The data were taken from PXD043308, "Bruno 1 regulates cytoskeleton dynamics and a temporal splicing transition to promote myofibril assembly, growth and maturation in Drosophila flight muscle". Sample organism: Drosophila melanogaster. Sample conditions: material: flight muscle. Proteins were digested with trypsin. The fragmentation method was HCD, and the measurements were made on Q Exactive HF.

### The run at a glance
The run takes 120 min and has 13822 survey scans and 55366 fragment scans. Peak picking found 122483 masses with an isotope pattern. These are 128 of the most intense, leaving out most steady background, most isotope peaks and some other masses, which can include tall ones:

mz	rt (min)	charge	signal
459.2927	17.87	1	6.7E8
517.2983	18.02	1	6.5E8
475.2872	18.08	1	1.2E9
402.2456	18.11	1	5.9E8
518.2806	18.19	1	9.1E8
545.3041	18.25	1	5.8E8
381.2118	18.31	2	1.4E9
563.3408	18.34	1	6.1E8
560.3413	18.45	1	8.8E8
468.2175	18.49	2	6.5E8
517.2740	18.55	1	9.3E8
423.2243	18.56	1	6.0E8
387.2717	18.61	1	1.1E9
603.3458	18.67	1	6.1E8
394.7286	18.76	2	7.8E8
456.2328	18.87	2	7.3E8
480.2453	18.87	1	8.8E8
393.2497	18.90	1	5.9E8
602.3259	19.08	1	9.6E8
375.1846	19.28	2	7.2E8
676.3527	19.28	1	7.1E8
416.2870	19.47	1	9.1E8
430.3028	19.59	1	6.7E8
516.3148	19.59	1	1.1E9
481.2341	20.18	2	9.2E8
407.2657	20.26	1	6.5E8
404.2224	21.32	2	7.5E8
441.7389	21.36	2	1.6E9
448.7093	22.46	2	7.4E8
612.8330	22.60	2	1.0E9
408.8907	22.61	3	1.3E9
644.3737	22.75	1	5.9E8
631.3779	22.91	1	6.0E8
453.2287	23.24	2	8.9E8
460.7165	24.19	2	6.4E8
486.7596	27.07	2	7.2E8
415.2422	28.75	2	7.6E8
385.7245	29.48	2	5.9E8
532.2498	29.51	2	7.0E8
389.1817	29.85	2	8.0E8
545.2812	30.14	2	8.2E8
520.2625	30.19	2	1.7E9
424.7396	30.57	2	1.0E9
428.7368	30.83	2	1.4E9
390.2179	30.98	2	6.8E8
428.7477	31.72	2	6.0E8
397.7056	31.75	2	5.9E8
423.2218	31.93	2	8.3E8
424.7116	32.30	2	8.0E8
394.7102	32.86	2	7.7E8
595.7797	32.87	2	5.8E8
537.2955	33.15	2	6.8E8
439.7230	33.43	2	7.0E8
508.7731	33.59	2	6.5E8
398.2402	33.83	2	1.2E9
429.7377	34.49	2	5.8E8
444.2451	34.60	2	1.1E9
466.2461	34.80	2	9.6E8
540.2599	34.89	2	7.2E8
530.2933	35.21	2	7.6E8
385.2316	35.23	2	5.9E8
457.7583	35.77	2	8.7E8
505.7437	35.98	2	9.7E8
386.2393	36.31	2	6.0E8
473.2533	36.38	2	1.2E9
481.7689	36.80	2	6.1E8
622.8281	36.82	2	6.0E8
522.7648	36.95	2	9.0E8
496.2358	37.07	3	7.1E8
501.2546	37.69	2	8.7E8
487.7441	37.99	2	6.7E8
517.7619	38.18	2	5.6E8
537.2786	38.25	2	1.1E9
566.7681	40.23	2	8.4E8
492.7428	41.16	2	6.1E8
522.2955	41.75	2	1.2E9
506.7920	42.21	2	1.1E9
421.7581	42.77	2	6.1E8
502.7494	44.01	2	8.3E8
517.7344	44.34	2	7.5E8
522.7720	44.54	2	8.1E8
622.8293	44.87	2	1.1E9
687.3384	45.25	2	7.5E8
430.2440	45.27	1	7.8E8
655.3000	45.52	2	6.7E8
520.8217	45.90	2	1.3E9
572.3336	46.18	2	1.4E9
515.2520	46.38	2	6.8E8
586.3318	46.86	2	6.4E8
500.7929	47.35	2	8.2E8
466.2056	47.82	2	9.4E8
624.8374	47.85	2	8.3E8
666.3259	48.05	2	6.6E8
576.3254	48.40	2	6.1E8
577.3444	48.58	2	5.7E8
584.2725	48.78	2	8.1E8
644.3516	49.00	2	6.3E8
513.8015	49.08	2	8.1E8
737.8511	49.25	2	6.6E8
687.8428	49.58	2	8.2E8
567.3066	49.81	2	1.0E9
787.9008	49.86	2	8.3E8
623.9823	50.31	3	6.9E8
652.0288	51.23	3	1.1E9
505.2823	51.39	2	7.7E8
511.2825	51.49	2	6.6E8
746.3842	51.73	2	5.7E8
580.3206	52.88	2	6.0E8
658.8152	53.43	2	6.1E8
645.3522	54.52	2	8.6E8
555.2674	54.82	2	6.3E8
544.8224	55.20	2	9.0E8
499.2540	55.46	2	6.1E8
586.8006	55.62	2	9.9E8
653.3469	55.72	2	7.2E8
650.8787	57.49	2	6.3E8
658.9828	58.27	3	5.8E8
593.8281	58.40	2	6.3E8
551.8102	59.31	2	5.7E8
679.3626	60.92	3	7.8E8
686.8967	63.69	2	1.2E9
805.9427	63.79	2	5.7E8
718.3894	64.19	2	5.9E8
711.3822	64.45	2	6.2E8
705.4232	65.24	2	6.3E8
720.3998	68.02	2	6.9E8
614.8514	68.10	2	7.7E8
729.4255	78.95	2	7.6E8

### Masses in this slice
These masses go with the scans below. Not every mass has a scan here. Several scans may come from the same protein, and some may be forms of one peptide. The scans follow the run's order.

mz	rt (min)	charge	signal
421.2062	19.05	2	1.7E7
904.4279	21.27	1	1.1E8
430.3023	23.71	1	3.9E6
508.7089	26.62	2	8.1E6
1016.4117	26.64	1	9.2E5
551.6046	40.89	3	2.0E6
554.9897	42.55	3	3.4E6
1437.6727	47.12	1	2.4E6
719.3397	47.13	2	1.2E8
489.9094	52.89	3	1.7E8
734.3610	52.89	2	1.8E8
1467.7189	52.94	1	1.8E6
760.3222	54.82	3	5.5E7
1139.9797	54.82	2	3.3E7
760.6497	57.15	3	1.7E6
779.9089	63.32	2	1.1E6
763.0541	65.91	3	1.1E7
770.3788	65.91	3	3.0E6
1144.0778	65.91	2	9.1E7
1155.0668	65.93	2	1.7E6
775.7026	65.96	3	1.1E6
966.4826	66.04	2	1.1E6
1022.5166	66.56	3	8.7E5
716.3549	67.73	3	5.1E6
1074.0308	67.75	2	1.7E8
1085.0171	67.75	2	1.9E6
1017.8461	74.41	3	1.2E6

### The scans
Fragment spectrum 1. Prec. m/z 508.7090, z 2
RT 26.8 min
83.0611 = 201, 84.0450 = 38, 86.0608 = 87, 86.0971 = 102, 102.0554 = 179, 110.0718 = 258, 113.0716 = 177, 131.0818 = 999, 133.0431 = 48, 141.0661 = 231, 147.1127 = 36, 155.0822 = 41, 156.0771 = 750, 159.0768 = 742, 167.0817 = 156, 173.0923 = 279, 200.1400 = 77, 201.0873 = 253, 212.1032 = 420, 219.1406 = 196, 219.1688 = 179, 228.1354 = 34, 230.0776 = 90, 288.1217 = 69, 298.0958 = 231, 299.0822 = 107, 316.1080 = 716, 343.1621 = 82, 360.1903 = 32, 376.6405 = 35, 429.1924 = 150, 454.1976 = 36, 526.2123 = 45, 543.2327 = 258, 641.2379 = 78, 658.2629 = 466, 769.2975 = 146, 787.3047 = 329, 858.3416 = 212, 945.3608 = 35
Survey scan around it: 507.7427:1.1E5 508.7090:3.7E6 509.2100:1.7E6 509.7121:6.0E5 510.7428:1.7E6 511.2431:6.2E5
Interpretation: ASAEDNLC(cam)H (0.99)
From: Mitochondrial-processing peptidase subunit beta (UQCR-C1, Q9VFF0)
Identified fragments:
* 84.05 = E-H2O immonium
* 86.10 = L/I immonium
* 102.06 = E immonium
* 110.07 = H immonium
* 131.08 = a2
* 133.04 = C(cam) immonium
* 141.07 = b2-H2O
* 156.08 = y1
* 159.08 = b2
* 173.09 = internal AE-CO
* 200.14 = internal NL-CO
* 201.09 = internal AE
* 212.10 = b3-H2O
* 228.14 = internal NL
* 230.08 = internal DN
* 288.12 = internal SAE
* 298.10 = y2-H2O
* 316.11 = y2
* 343.16 = internal DNL
* 429.19 = y3
* 526.21 = y4-NH3
* 543.23 = y4
* 641.24 = y5-NH3
* 658.26 = y5
* 769.30 = y6-H2O
* 787.30 = y6
* 858.34 = y7

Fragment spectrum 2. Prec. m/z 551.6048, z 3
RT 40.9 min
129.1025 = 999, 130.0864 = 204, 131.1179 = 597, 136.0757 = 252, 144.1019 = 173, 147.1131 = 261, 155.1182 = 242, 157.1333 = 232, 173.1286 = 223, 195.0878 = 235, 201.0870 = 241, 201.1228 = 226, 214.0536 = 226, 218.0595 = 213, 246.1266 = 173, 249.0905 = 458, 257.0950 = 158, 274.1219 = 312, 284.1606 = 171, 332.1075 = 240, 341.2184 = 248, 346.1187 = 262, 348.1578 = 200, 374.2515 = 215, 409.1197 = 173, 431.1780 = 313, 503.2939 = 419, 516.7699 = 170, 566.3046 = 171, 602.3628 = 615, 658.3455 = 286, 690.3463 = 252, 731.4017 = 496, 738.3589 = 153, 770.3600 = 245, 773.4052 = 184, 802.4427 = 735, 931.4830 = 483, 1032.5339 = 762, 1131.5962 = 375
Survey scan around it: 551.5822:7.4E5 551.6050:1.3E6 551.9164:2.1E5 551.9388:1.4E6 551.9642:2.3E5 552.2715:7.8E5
Interpretation: LC(cam)TM(ox)VTEAEVERAK (0.99)
From: Mitochondrial-processing peptidase subunit beta (UQCR-C1, Q9VFF0)
Identified fragments:
* 129.10 = y1-H2O
* 130.09 = y1-NH3
* 147.11 = y1
* 201.09 = internal EA
* 201.12 = y2-NH3
* 246.13 = a2
* 249.09 = internal TM(ox)
* 274.12 = b2
* 348.16 = internal TM(ox)V
* 374.25 = y3
* 409.12 = internal C(cam)TM(ox)
* 431.18 = internal TEAE
* 503.29 = y4
* 516.77 = y9++
* 566.30 = y10++
* 602.36 = y5
* 658.35 = y12-CH4SO++
* 690.35 = y12++
* 731.40 = y6
* 738.36 = y13-CH4SO++
* 770.36 = y13++
* 802.44 = y7
* 931.48 = y8
* 1032.53 = y9
* 1131.60 = y10

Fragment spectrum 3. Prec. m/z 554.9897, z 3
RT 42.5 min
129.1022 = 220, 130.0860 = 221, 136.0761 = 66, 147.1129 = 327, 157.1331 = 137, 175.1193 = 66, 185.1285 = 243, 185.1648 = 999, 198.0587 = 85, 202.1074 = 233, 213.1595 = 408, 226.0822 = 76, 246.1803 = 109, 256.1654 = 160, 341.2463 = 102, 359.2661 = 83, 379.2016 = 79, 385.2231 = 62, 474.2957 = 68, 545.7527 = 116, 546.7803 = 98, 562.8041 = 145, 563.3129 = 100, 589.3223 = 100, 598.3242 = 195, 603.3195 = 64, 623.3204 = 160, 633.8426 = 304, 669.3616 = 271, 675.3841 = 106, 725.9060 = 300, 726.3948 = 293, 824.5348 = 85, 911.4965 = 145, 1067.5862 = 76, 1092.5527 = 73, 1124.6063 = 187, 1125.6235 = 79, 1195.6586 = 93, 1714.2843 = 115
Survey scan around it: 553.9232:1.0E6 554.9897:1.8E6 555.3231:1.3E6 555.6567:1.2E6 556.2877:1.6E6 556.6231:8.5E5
Interpretation: IVLAAAGGVK(cam)HDDLVK (0.50); else IVLAAAGGVKH(cam)DDLVK (0.20)
Positional isomers that this scan does not fully resolve.
From: Mitochondrial-processing peptidase subunit beta (UQCR-C1, Q9VFF0), if the peptide is right
Identified fragments (best match):
* 129.10 = y1-H2O
* 130.09 = y1-NH3
* 147.11 = y1
* 157.13 = internal LA-CO
* 185.13 = internal LA
* 185.16 = a2
* 213.16 = b2
* 246.18 = y2
* 256.17 = internal LAA
* 359.27 = y3
* 474.30 = y4
* 562.80 = y10++
* 589.32 = y5
* 598.32 = y11++
* 633.84 = y12++
* 669.36 = y13++
* 725.91 = y14++
* 911.50 = y7
* 1067.59 = y9
* 1124.61 = y10
* 1195.66 = y11

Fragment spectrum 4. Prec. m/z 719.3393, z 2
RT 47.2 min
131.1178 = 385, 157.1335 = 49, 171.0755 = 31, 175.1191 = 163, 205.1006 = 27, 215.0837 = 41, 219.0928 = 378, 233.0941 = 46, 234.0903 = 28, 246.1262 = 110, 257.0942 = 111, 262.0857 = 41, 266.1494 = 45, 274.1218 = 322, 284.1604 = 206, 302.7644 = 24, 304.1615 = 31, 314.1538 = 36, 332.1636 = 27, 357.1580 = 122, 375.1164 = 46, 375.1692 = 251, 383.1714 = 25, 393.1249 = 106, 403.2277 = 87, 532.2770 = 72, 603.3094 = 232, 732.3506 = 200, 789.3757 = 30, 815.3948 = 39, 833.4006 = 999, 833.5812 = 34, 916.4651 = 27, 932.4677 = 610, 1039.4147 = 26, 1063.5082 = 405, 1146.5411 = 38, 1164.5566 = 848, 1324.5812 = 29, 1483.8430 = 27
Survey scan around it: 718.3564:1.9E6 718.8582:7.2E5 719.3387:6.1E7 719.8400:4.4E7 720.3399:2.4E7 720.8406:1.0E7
Interpretation: LC(cam)TMVTEAEVER (0.99)
From: Mitochondrial-processing peptidase subunit beta (UQCR-C1, Q9VFF0)
Identified fragments:
* 175.12 = y1
* 205.10 = internal TM-CO
* 215.08 = internal TM-H2O
* 233.09 = internal TM
* 234.09 = internal C(cam)T-CO
* 246.13 = a2
* 262.09 = internal C(cam)T
* 274.12 = b2
* 304.16 = y2
* 314.15 = internal TMV-H2O
* 332.16 = internal TMV
* 357.16 = b3-H2O
* 375.12 = internal C(cam)TM-H2O
* 375.17 = b3
* 393.12 = internal C(cam)TM
* 403.23 = y3
* 532.28 = y4
* 603.31 = y5
* 732.35 = y6
* 815.39 = y7-H2O
* 833.40 = y7
* 932.47 = y8
* 1063.51 = y9
* 1146.54 = y10-H2O
* 1164.56 = y10
* 1324.58 = y11

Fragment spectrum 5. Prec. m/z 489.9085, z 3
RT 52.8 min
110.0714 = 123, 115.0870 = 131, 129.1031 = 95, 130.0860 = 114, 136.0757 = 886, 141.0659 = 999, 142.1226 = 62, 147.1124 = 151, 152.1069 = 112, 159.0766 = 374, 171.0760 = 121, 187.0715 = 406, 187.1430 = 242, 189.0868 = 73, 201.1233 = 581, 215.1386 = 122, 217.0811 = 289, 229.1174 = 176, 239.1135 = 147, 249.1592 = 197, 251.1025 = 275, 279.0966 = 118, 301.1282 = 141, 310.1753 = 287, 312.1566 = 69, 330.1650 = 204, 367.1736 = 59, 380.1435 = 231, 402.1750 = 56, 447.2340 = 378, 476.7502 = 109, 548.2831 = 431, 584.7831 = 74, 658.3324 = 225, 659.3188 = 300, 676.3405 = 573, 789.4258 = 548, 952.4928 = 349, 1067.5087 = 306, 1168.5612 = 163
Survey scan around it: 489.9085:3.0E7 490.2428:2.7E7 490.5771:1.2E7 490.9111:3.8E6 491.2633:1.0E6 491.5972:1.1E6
Interpretation: ADLTDYIQTHYK (0.99)
From: Mitochondrial-processing peptidase subunit beta (UQCR-C1, Q9VFF0)
Identified fragments:
* 110.07 = H immonium
* 129.10 = y1-H2O
* 130.09 = y1-NH3
* 136.08 = Y immonium
* 147.11 = y1
* 159.08 = a2
* 187.07 = b2
* 187.14 = internal LT-CO
* 189.09 = internal TD-CO
* 201.12 = internal DL-CO
* 215.14 = internal LT
* 217.08 = internal TD
* 229.12 = internal DL
* 239.11 = internal TH
* 251.10 = internal DY-CO
* 279.10 = internal DY
* 301.13 = internal HY
* 310.18 = y2
* 330.17 = y5-NH3++
* 367.17 = internal QTH
* 380.14 = internal TDY
* 402.18 = internal THY
* 447.23 = y3
* 476.75 = y7++
* 548.28 = y4
* 584.78 = y9++
* 658.33 = y5-H2O
* 659.32 = y5-NH3
* 676.34 = y5
* 789.43 = y6
* 952.49 = y7
* 1067.51 = y8
* 1168.56 = y9

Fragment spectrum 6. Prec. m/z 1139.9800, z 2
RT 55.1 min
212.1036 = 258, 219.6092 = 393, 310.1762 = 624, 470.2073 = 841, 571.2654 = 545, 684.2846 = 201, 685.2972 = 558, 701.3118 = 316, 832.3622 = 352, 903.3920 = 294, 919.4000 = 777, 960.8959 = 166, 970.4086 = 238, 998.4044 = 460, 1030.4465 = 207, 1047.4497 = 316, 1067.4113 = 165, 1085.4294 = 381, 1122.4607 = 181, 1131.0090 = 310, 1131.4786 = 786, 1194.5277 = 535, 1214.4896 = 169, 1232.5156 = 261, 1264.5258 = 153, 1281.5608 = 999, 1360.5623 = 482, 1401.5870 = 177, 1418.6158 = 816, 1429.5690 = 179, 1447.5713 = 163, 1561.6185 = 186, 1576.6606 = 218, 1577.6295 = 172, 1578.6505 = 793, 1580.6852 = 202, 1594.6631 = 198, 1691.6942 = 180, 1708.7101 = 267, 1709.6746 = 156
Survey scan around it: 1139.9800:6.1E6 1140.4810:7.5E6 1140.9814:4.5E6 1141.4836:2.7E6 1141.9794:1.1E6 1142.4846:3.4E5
Interpretation: ASAEDNLC(cam)HSFQSFNTC(cam)YK (0.99)
From: Mitochondrial-processing peptidase subunit beta (UQCR-C1, Q9VFF0)
Identified fragments:
* 212.10 = b3-H2O
* 310.18 = y2
* 470.21 = y3
* 684.28 = b7-NH3
* 685.30 = y5
* 701.31 = b7
* 832.36 = y6
* 903.39 = y14++
* 919.40 = y7
* 960.90 = y15++
* 970.41 = a9
* 998.40 = b9
* 1030.45 = y8-NH3
* 1047.45 = y8
* 1067.41 = b10-H2O
* 1085.43 = b10
* 1131.48 = prec-NH3++
* 1194.53 = y9
* 1214.49 = b11-H2O
* 1232.52 = b11
* 1264.53 = y10-NH3
* 1281.56 = y10
* 1360.56 = b12
* 1401.59 = y11-NH3
* 1418.62 = y11
* 1429.57 = b13-H2O
* 1561.62 = y12-NH3
* 1576.66 = b14-H2O
* 1577.63 = b14-NH3
* 1578.65 = y12
* 1594.66 = b14
* 1691.69 = b15-NH3
* 1708.71 = b15

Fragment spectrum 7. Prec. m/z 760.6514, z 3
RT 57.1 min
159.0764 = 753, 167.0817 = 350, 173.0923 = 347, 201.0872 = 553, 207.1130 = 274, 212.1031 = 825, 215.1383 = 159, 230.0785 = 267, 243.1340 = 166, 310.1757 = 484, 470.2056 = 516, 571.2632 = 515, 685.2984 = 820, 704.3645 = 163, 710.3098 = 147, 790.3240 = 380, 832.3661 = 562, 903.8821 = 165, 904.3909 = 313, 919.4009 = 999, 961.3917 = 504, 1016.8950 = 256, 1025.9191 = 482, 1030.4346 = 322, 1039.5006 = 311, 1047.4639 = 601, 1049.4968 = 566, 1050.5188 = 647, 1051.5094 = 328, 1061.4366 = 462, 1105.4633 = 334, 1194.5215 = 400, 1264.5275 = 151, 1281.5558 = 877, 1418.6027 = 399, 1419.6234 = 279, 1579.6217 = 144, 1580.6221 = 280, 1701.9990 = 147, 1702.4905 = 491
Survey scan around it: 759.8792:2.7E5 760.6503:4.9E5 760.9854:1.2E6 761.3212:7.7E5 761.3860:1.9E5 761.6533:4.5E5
Interpretation: unidentified

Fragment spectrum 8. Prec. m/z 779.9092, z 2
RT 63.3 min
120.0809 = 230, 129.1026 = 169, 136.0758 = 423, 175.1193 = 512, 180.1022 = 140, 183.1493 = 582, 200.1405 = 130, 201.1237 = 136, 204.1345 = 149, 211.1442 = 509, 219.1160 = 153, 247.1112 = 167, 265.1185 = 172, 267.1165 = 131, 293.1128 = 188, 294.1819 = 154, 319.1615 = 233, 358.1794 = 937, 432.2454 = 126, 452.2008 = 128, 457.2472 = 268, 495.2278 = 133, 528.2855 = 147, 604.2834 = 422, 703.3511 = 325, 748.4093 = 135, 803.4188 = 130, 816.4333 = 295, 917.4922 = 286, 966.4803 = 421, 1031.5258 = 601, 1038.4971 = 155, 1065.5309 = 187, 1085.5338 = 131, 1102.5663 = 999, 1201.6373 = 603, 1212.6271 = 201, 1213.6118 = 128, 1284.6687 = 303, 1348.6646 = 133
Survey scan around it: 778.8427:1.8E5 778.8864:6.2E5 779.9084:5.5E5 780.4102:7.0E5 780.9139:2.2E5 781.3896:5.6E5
Interpretation: PLM(ox)VANTLVGAWDR (0.99)
From: Mitochondrial-processing peptidase subunit beta (UQCR-C1, Q9VFF0)
Identified fragments:
* 175.12 = y1
* 183.15 = a2
* 211.14 = b2
* 219.12 = internal M(ox)V-CO
* 247.11 = internal M(ox)V
* 294.18 = b3-CH4SO
* 358.18 = b3
* 457.25 = b4
* 528.29 = b5
* 604.28 = y5
* 703.35 = y6
* 816.43 = y7
* 917.49 = y8
* 1031.53 = y9
* 1085.53 = y10-NH3
* 1102.57 = y10
* 1201.64 = y11
* 1284.67 = y12-CH4SO
* 1348.66 = y12

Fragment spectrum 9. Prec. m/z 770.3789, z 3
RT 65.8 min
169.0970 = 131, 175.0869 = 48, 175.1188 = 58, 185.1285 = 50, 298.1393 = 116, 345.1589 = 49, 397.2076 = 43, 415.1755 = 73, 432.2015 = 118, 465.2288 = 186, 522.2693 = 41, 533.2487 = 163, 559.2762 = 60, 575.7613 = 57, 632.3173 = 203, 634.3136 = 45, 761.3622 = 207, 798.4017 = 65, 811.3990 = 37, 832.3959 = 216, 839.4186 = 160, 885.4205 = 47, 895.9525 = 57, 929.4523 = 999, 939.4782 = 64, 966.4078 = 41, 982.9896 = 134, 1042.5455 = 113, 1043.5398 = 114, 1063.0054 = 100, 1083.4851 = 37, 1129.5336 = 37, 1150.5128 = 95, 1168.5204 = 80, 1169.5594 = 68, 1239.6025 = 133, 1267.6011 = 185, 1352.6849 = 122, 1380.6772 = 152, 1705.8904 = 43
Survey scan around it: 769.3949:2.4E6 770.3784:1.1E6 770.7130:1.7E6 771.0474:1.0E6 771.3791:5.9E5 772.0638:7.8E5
Interpretation: LAC(cam)SSLGGLEASVLPAEVTPC(cam)R plus a sodium ion in place of a proton (+21.982 Da), site not determined (0.90)
From: Mitochondrial-processing peptidase subunit beta (UQCR-C1, Q9VFF0)
Identified fragments:
* 169.10 = internal PA
* 175.12 = y1
* 185.13 = b2
* 298.14 = internal PAE
* 345.16 = b3
* 397.21 = internal PAEV
* 415.18 = y3-NH3
* 432.20 = y3
* 465.23 = y8++
* 533.25 = y4
* 761.36 = y6
* 832.40 = y7
* 839.42 = y16++
* 895.95 = y17++
* 929.45 = y8
* 939.48 = y18++
* 982.99 = y19++
* 1042.55 = y9
* 1043.54 = y9 13C
* 1063.01 = y20++
* 1150.51 = b12-H2O
* 1168.52 = b12
* 1239.60 = a13
* 1267.60 = b13
* 1352.68 = a14
* 1380.68 = b14

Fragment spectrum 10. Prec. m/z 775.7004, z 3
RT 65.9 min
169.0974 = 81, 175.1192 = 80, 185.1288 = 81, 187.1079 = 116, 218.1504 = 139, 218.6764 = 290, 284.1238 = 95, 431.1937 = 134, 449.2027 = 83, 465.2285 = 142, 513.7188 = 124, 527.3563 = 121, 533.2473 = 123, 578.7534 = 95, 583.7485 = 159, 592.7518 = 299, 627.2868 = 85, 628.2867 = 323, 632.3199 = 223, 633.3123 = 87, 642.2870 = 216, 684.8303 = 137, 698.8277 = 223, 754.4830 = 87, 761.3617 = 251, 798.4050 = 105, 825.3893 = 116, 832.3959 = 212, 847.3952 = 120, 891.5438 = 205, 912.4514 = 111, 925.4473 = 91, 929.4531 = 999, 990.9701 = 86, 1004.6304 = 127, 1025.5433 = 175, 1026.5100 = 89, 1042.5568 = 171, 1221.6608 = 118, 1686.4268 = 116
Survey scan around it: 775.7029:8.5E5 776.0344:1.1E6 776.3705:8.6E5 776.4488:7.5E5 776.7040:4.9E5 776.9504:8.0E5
Interpretation: LAC(cam)SSLGGLEASVLPAEVTPC(cam)R with a calcium ion in place of two protons (+37.947 Da) (unlocalised) (0.40)
From: Mitochondrial-processing peptidase subunit beta (UQCR-C1, Q9VFF0), if the peptide is right
Identified fragments:
* 175.12 = y1
* 185.13 = b2
* 465.23 = y8++
* 533.25 = y4
* 632.32 = y5
* 761.36 = y6
* 832.40 = y7
* 847.40 = y16++
* 929.45 = y8
* 990.97 = y19++

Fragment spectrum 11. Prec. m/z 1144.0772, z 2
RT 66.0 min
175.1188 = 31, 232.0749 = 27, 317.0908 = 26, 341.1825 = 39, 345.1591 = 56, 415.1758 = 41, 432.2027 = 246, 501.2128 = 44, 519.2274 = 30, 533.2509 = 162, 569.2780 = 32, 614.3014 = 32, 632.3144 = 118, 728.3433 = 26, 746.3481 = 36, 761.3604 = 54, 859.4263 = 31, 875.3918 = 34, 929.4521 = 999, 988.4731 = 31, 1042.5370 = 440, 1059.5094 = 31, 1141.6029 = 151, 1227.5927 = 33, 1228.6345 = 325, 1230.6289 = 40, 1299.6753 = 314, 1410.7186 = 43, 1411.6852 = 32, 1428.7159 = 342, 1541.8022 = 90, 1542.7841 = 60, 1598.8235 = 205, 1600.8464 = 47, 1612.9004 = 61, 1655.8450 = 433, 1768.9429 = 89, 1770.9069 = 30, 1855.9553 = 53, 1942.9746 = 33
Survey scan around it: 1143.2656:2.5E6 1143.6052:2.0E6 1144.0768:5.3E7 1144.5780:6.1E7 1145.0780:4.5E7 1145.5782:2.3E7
Against scan 9, the neutral mass is about 21.98 Da lighter. Recurring here: scan 9's b3, y1, y3, y4, y6, y8 and y9.
Interpretation: LAC(cam)SSLGGLEASVLPAEVTPC(cam)R (0.99)
From: Mitochondrial-processing peptidase subunit beta (UQCR-C1, Q9VFF0)
Identified fragments:
* 175.12 = y1
* 232.07 = internal AC(cam)
* 345.16 = b3
* 415.18 = y3-NH3
* 432.20 = y3
* 501.21 = b5-H2O
* 519.23 = b5
* 533.25 = y4
* 614.30 = b6-H2O
* 632.31 = b6
* 728.34 = b8-H2O
* 746.35 = b8
* 761.36 = y6
* 859.43 = b9
* 929.45 = y8
* 988.47 = b10
* 1042.54 = y9
* 1059.51 = b11
* 1141.60 = y10
* 1227.59 = b13-H2O
* 1228.63 = y11
* 1299.68 = y12
* 1410.72 = y13-H2O
* 1411.69 = y13-NH3
* 1428.72 = y13
* 1541.80 = y14
* 1598.82 = y15
* 1655.85 = b17
* 1768.94 = y17
* 1855.96 = b19
* 1942.97 = y19

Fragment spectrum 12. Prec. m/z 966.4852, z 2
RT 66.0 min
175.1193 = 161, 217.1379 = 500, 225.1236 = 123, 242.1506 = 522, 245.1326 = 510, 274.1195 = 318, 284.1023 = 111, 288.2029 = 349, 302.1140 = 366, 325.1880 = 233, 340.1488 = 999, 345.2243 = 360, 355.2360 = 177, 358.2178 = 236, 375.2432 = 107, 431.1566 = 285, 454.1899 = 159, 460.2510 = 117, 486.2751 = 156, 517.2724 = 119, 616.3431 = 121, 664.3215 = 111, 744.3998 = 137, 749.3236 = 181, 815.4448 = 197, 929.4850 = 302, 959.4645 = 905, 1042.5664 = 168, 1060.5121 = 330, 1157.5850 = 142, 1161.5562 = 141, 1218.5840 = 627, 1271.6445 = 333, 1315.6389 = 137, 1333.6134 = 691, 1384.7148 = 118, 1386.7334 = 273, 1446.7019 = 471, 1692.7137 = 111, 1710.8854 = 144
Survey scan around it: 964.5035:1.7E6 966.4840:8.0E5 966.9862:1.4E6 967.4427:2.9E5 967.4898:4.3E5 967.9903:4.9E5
Interpretation: MLLQLDGTTPIC(cam)EDIGR (0.99)
From: Mitochondrial-processing peptidase subunit beta (UQCR-C1, Q9VFF0)
Identified fragments:
* 175.12 = y1
* 217.14 = a2
* 242.15 = internal LQ
* 245.13 = b2
* 345.22 = y3
* 355.24 = internal LLQ
* 358.22 = b3
* 460.25 = y4
* 486.28 = b4
* 749.32 = y6
* 959.46 = y8
* 1060.51 = y9
* 1161.56 = y10
* 1218.58 = y11
* 1333.61 = y12
* 1446.70 = y13

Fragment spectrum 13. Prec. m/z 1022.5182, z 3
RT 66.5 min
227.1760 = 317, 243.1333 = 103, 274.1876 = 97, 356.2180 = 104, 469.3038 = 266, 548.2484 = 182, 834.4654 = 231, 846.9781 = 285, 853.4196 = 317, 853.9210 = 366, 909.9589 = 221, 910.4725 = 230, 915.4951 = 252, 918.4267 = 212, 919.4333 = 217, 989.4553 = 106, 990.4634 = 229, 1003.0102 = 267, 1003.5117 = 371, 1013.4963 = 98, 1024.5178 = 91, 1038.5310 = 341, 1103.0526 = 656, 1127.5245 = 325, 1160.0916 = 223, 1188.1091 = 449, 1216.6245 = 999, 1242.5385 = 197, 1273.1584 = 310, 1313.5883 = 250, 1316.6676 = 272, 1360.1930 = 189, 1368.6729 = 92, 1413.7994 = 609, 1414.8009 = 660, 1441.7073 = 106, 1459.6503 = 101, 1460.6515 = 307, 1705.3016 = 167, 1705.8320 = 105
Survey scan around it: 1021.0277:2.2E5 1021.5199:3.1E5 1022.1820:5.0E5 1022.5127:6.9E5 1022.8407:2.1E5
Interpretation: LAC(cam)SSLGGLEASVLPAEVTPC(cam)RFTGSEVR with an M+2 precursor (0.90)
From: Mitochondrial-processing peptidase subunit beta (UQCR-C1, Q9VFF0)
Identified fragments:
* 274.19 = y2
* 853.42 = y15++
* 853.92 = y15++ 13C
* 909.96 = y16++
* 1003.01 = y18++
* 1003.51 = y18++ 13C
* 1038.53 = y19++
* 1103.05 = y20++
* 1188.11 = y22++
* 1216.62 = y23++
* 1273.16 = y24++
* 1316.67 = y25++
* 1360.19 = y26++
* 1705.83 = y15

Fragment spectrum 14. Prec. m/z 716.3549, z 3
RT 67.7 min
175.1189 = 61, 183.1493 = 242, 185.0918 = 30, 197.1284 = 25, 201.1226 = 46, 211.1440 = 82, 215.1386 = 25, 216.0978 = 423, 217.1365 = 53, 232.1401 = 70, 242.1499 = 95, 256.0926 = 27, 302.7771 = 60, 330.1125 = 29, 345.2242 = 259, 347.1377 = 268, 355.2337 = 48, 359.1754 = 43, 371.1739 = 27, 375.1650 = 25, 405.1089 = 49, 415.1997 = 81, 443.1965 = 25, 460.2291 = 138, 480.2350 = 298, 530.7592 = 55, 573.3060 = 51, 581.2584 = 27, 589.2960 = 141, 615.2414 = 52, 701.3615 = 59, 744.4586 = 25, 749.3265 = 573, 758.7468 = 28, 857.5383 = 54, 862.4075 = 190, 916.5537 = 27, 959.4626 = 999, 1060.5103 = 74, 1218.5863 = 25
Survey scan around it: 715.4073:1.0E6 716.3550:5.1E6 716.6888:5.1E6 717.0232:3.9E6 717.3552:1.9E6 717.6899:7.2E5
Against scan 12, this peptide measures about 215.09 Da heavier. Shared peaks include that scan's y1, y3, y6, y8, y9 and y11. Shifted by that mass: that scan's b3 to 573.31 (b5 here), b4 to 701.36 (b6 here).
Interpretation: TNMLLQLDGTTPIC(cam)EDIGR (0.99)
From: Mitochondrial-processing peptidase subunit beta (UQCR-C1, Q9VFF0)
Identified fragments:
* 175.12 = y1
* 183.15 = internal PI-CO
* 211.14 = internal PI
* 216.10 = b2
* 232.14 = y2
* 242.15 = internal LQ
* 330.11 = b3-NH3
* 345.22 = y3
* 347.14 = b3
* 355.23 = internal LLQ
* 359.18 = internal NML
* 371.17 = internal PIC(cam)
* 375.17 = y6++
* 405.11 = internal C(cam)ED
* 443.20 = b4-NH3
* 480.24 = y8++
* 530.76 = y9++
* 573.31 = b5
* 589.30 = y5
* 615.24 = internal PIC(cam)ED
* 701.36 = b6
* 749.33 = y6
* 862.41 = y7
* 959.46 = y8
* 1060.51 = y9
* 1218.59 = y11

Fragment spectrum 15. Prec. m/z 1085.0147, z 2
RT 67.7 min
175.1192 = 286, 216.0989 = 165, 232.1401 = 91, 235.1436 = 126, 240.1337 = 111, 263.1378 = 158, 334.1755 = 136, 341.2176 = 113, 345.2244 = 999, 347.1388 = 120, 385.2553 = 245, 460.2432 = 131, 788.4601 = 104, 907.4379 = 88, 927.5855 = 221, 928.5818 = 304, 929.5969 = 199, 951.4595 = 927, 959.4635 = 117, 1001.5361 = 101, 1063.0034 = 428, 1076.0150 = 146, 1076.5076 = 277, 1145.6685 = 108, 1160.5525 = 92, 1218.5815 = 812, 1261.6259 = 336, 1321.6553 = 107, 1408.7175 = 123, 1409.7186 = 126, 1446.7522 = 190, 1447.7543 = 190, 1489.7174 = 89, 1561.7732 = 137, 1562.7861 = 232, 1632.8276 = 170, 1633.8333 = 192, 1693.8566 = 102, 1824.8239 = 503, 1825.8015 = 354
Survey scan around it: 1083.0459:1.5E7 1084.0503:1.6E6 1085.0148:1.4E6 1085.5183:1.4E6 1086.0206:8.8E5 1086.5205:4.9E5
Interpretation: TNMLLQLDGTTPIC(cam)EDIGR, carrying a sodium ion in place of a proton (+21.982 Da) at an undetermined site (0.40)
From: Mitochondrial-processing peptidase subunit beta (UQCR-C1, Q9VFF0), if the peptide is right
Identified fragments:
* 175.12 = y1
* 216.10 = b2
* 232.14 = y2
* 345.22 = y3
* 347.14 = b3
* 951.46 = b8
* 959.46 = y8
* 1076.02 = prec-H2O++
* 1076.51 = prec-NH3++
* 1218.58 = y11
* 1824.82 = b16

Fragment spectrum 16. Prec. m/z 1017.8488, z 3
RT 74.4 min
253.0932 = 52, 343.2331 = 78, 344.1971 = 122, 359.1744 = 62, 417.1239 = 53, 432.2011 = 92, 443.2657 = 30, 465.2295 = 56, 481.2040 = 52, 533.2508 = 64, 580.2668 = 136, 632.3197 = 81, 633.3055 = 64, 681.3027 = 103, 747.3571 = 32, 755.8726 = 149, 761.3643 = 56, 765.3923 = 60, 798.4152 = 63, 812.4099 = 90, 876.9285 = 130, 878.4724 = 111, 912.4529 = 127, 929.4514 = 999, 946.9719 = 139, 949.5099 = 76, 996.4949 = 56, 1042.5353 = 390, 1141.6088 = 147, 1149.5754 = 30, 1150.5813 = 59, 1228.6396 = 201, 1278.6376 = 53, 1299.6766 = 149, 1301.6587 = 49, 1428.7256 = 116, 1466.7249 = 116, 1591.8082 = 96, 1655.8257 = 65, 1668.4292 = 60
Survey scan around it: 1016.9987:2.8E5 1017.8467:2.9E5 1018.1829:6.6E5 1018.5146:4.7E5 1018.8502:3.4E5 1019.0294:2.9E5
Relative to scan 11, this peptide measures about 764.38 Da heavier. Shared peaks include scan 11's y4, y6, y8, y9, y10, y11, y12 and y13.
Interpretation: HDDLVK(cam)LAC(cam)SSLGGLEASVLPAEVTPC(cam)R (0.90)
From: Mitochondrial-processing peptidase subunit beta (UQCR-C1, Q9VFF0)
Identified fragments:
* 253.09 = b2
* 432.20 = y3
* 465.23 = y8++
* 481.20 = b4
* 533.25 = y4
* 580.27 = b5
* 632.32 = y5
* 633.31 = b11-H2O++
* 747.36 = b14-NH3++
* 755.87 = b14++
* 761.36 = y6
* 765.39 = b6
* 812.41 = b15++
* 876.93 = b16++
* 878.47 = b7
* 912.45 = b17++
* 929.45 = y8
* 946.97 = b18-H2O++
* 949.51 = b8
* 996.49 = b19-H2O++
* 1042.54 = y9
* 1141.61 = y10
* 1228.64 = y11
* 1299.68 = y12
* 1301.66 = b25-H2O++
* 1428.73 = y13
* 1655.83 = y16

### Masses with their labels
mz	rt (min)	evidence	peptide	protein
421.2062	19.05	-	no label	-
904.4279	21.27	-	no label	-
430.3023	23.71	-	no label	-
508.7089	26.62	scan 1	ASAEDNLC(cam)H	UQCR-C1
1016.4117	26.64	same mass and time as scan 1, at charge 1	ASAEDNLC(cam)H	UQCR-C1
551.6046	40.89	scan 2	LC(cam)TM(ox)VTEAEVERAK	UQCR-C1
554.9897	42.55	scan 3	IVLAAAGGVK(cam)HDDLVK (uncertain)	UQCR-C1, if the peptide is right
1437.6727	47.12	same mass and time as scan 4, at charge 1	LC(cam)TMVTEAEVER	UQCR-C1
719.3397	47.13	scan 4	LC(cam)TMVTEAEVER	UQCR-C1
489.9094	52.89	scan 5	ADLTDYIQTHYK	UQCR-C1
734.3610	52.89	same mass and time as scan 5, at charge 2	ADLTDYIQTHYK	UQCR-C1
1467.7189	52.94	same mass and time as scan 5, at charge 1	ADLTDYIQTHYK	UQCR-C1
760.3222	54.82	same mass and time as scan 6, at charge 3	ASAEDNLC(cam)HSFQSFNTC(cam)YK	UQCR-C1
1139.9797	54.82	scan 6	ASAEDNLC(cam)HSFQSFNTC(cam)YK	UQCR-C1
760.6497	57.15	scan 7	no label	-
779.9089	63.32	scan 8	PLM(ox)VANTLVGAWDR	UQCR-C1
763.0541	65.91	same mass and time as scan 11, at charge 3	LAC(cam)SSLGGLEASVLPAEVTPC(cam)R	UQCR-C1
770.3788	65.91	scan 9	LAC(cam)SSLGGLEASVLPAEVTPC(cam)R with a sodium ion in place of a proton (+21.982 Da) (unlocalised)	UQCR-C1
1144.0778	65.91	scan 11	LAC(cam)SSLGGLEASVLPAEVTPC(cam)R	UQCR-C1
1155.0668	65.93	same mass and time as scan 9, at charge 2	LAC(cam)SSLGGLEASVLPAEVTPC(cam)R, carrying a sodium ion in place of a proton (+21.982 Da) at an undetermined site	UQCR-C1
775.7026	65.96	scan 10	LAC(cam)SSLGGLEASVLPAEVTPC(cam)R + a calcium ion in place of two protons (+37.947 Da) (site open) (only a guess)	UQCR-C1, if the peptide is right
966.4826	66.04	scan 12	MLLQLDGTTPIC(cam)EDIGR	UQCR-C1
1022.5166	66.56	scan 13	LAC(cam)SSLGGLEASVLPAEVTPC(cam)RFTGSEVR with an M+2 precursor	UQCR-C1
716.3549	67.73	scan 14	TNMLLQLDGTTPIC(cam)EDIGR	UQCR-C1
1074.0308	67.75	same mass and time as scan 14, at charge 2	TNMLLQLDGTTPIC(cam)EDIGR	UQCR-C1
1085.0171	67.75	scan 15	TNMLLQLDGTTPIC(cam)EDIGR with a sodium ion in place of a proton (+21.982 Da); the site is not settled (only a guess)	UQCR-C1, if the peptide is right
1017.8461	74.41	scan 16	HDDLVK(cam)LAC(cam)SSLGGLEASVLPAEVTPC(cam)R	UQCR-C1

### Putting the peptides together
- Scans 1, 2, 4, 5, 6, 8, 9, 11, 12, 13, 14 and 16: 11 peptides of Mitochondrial-processing peptidase subunit beta (UQCR-C1, Q9VFF0). These scans cover residues 207-218, 232-266, 293-306, 321-339, 369-382 and 387-405 of its 470 residues. Scans 3, 10 and 15 may belong here too.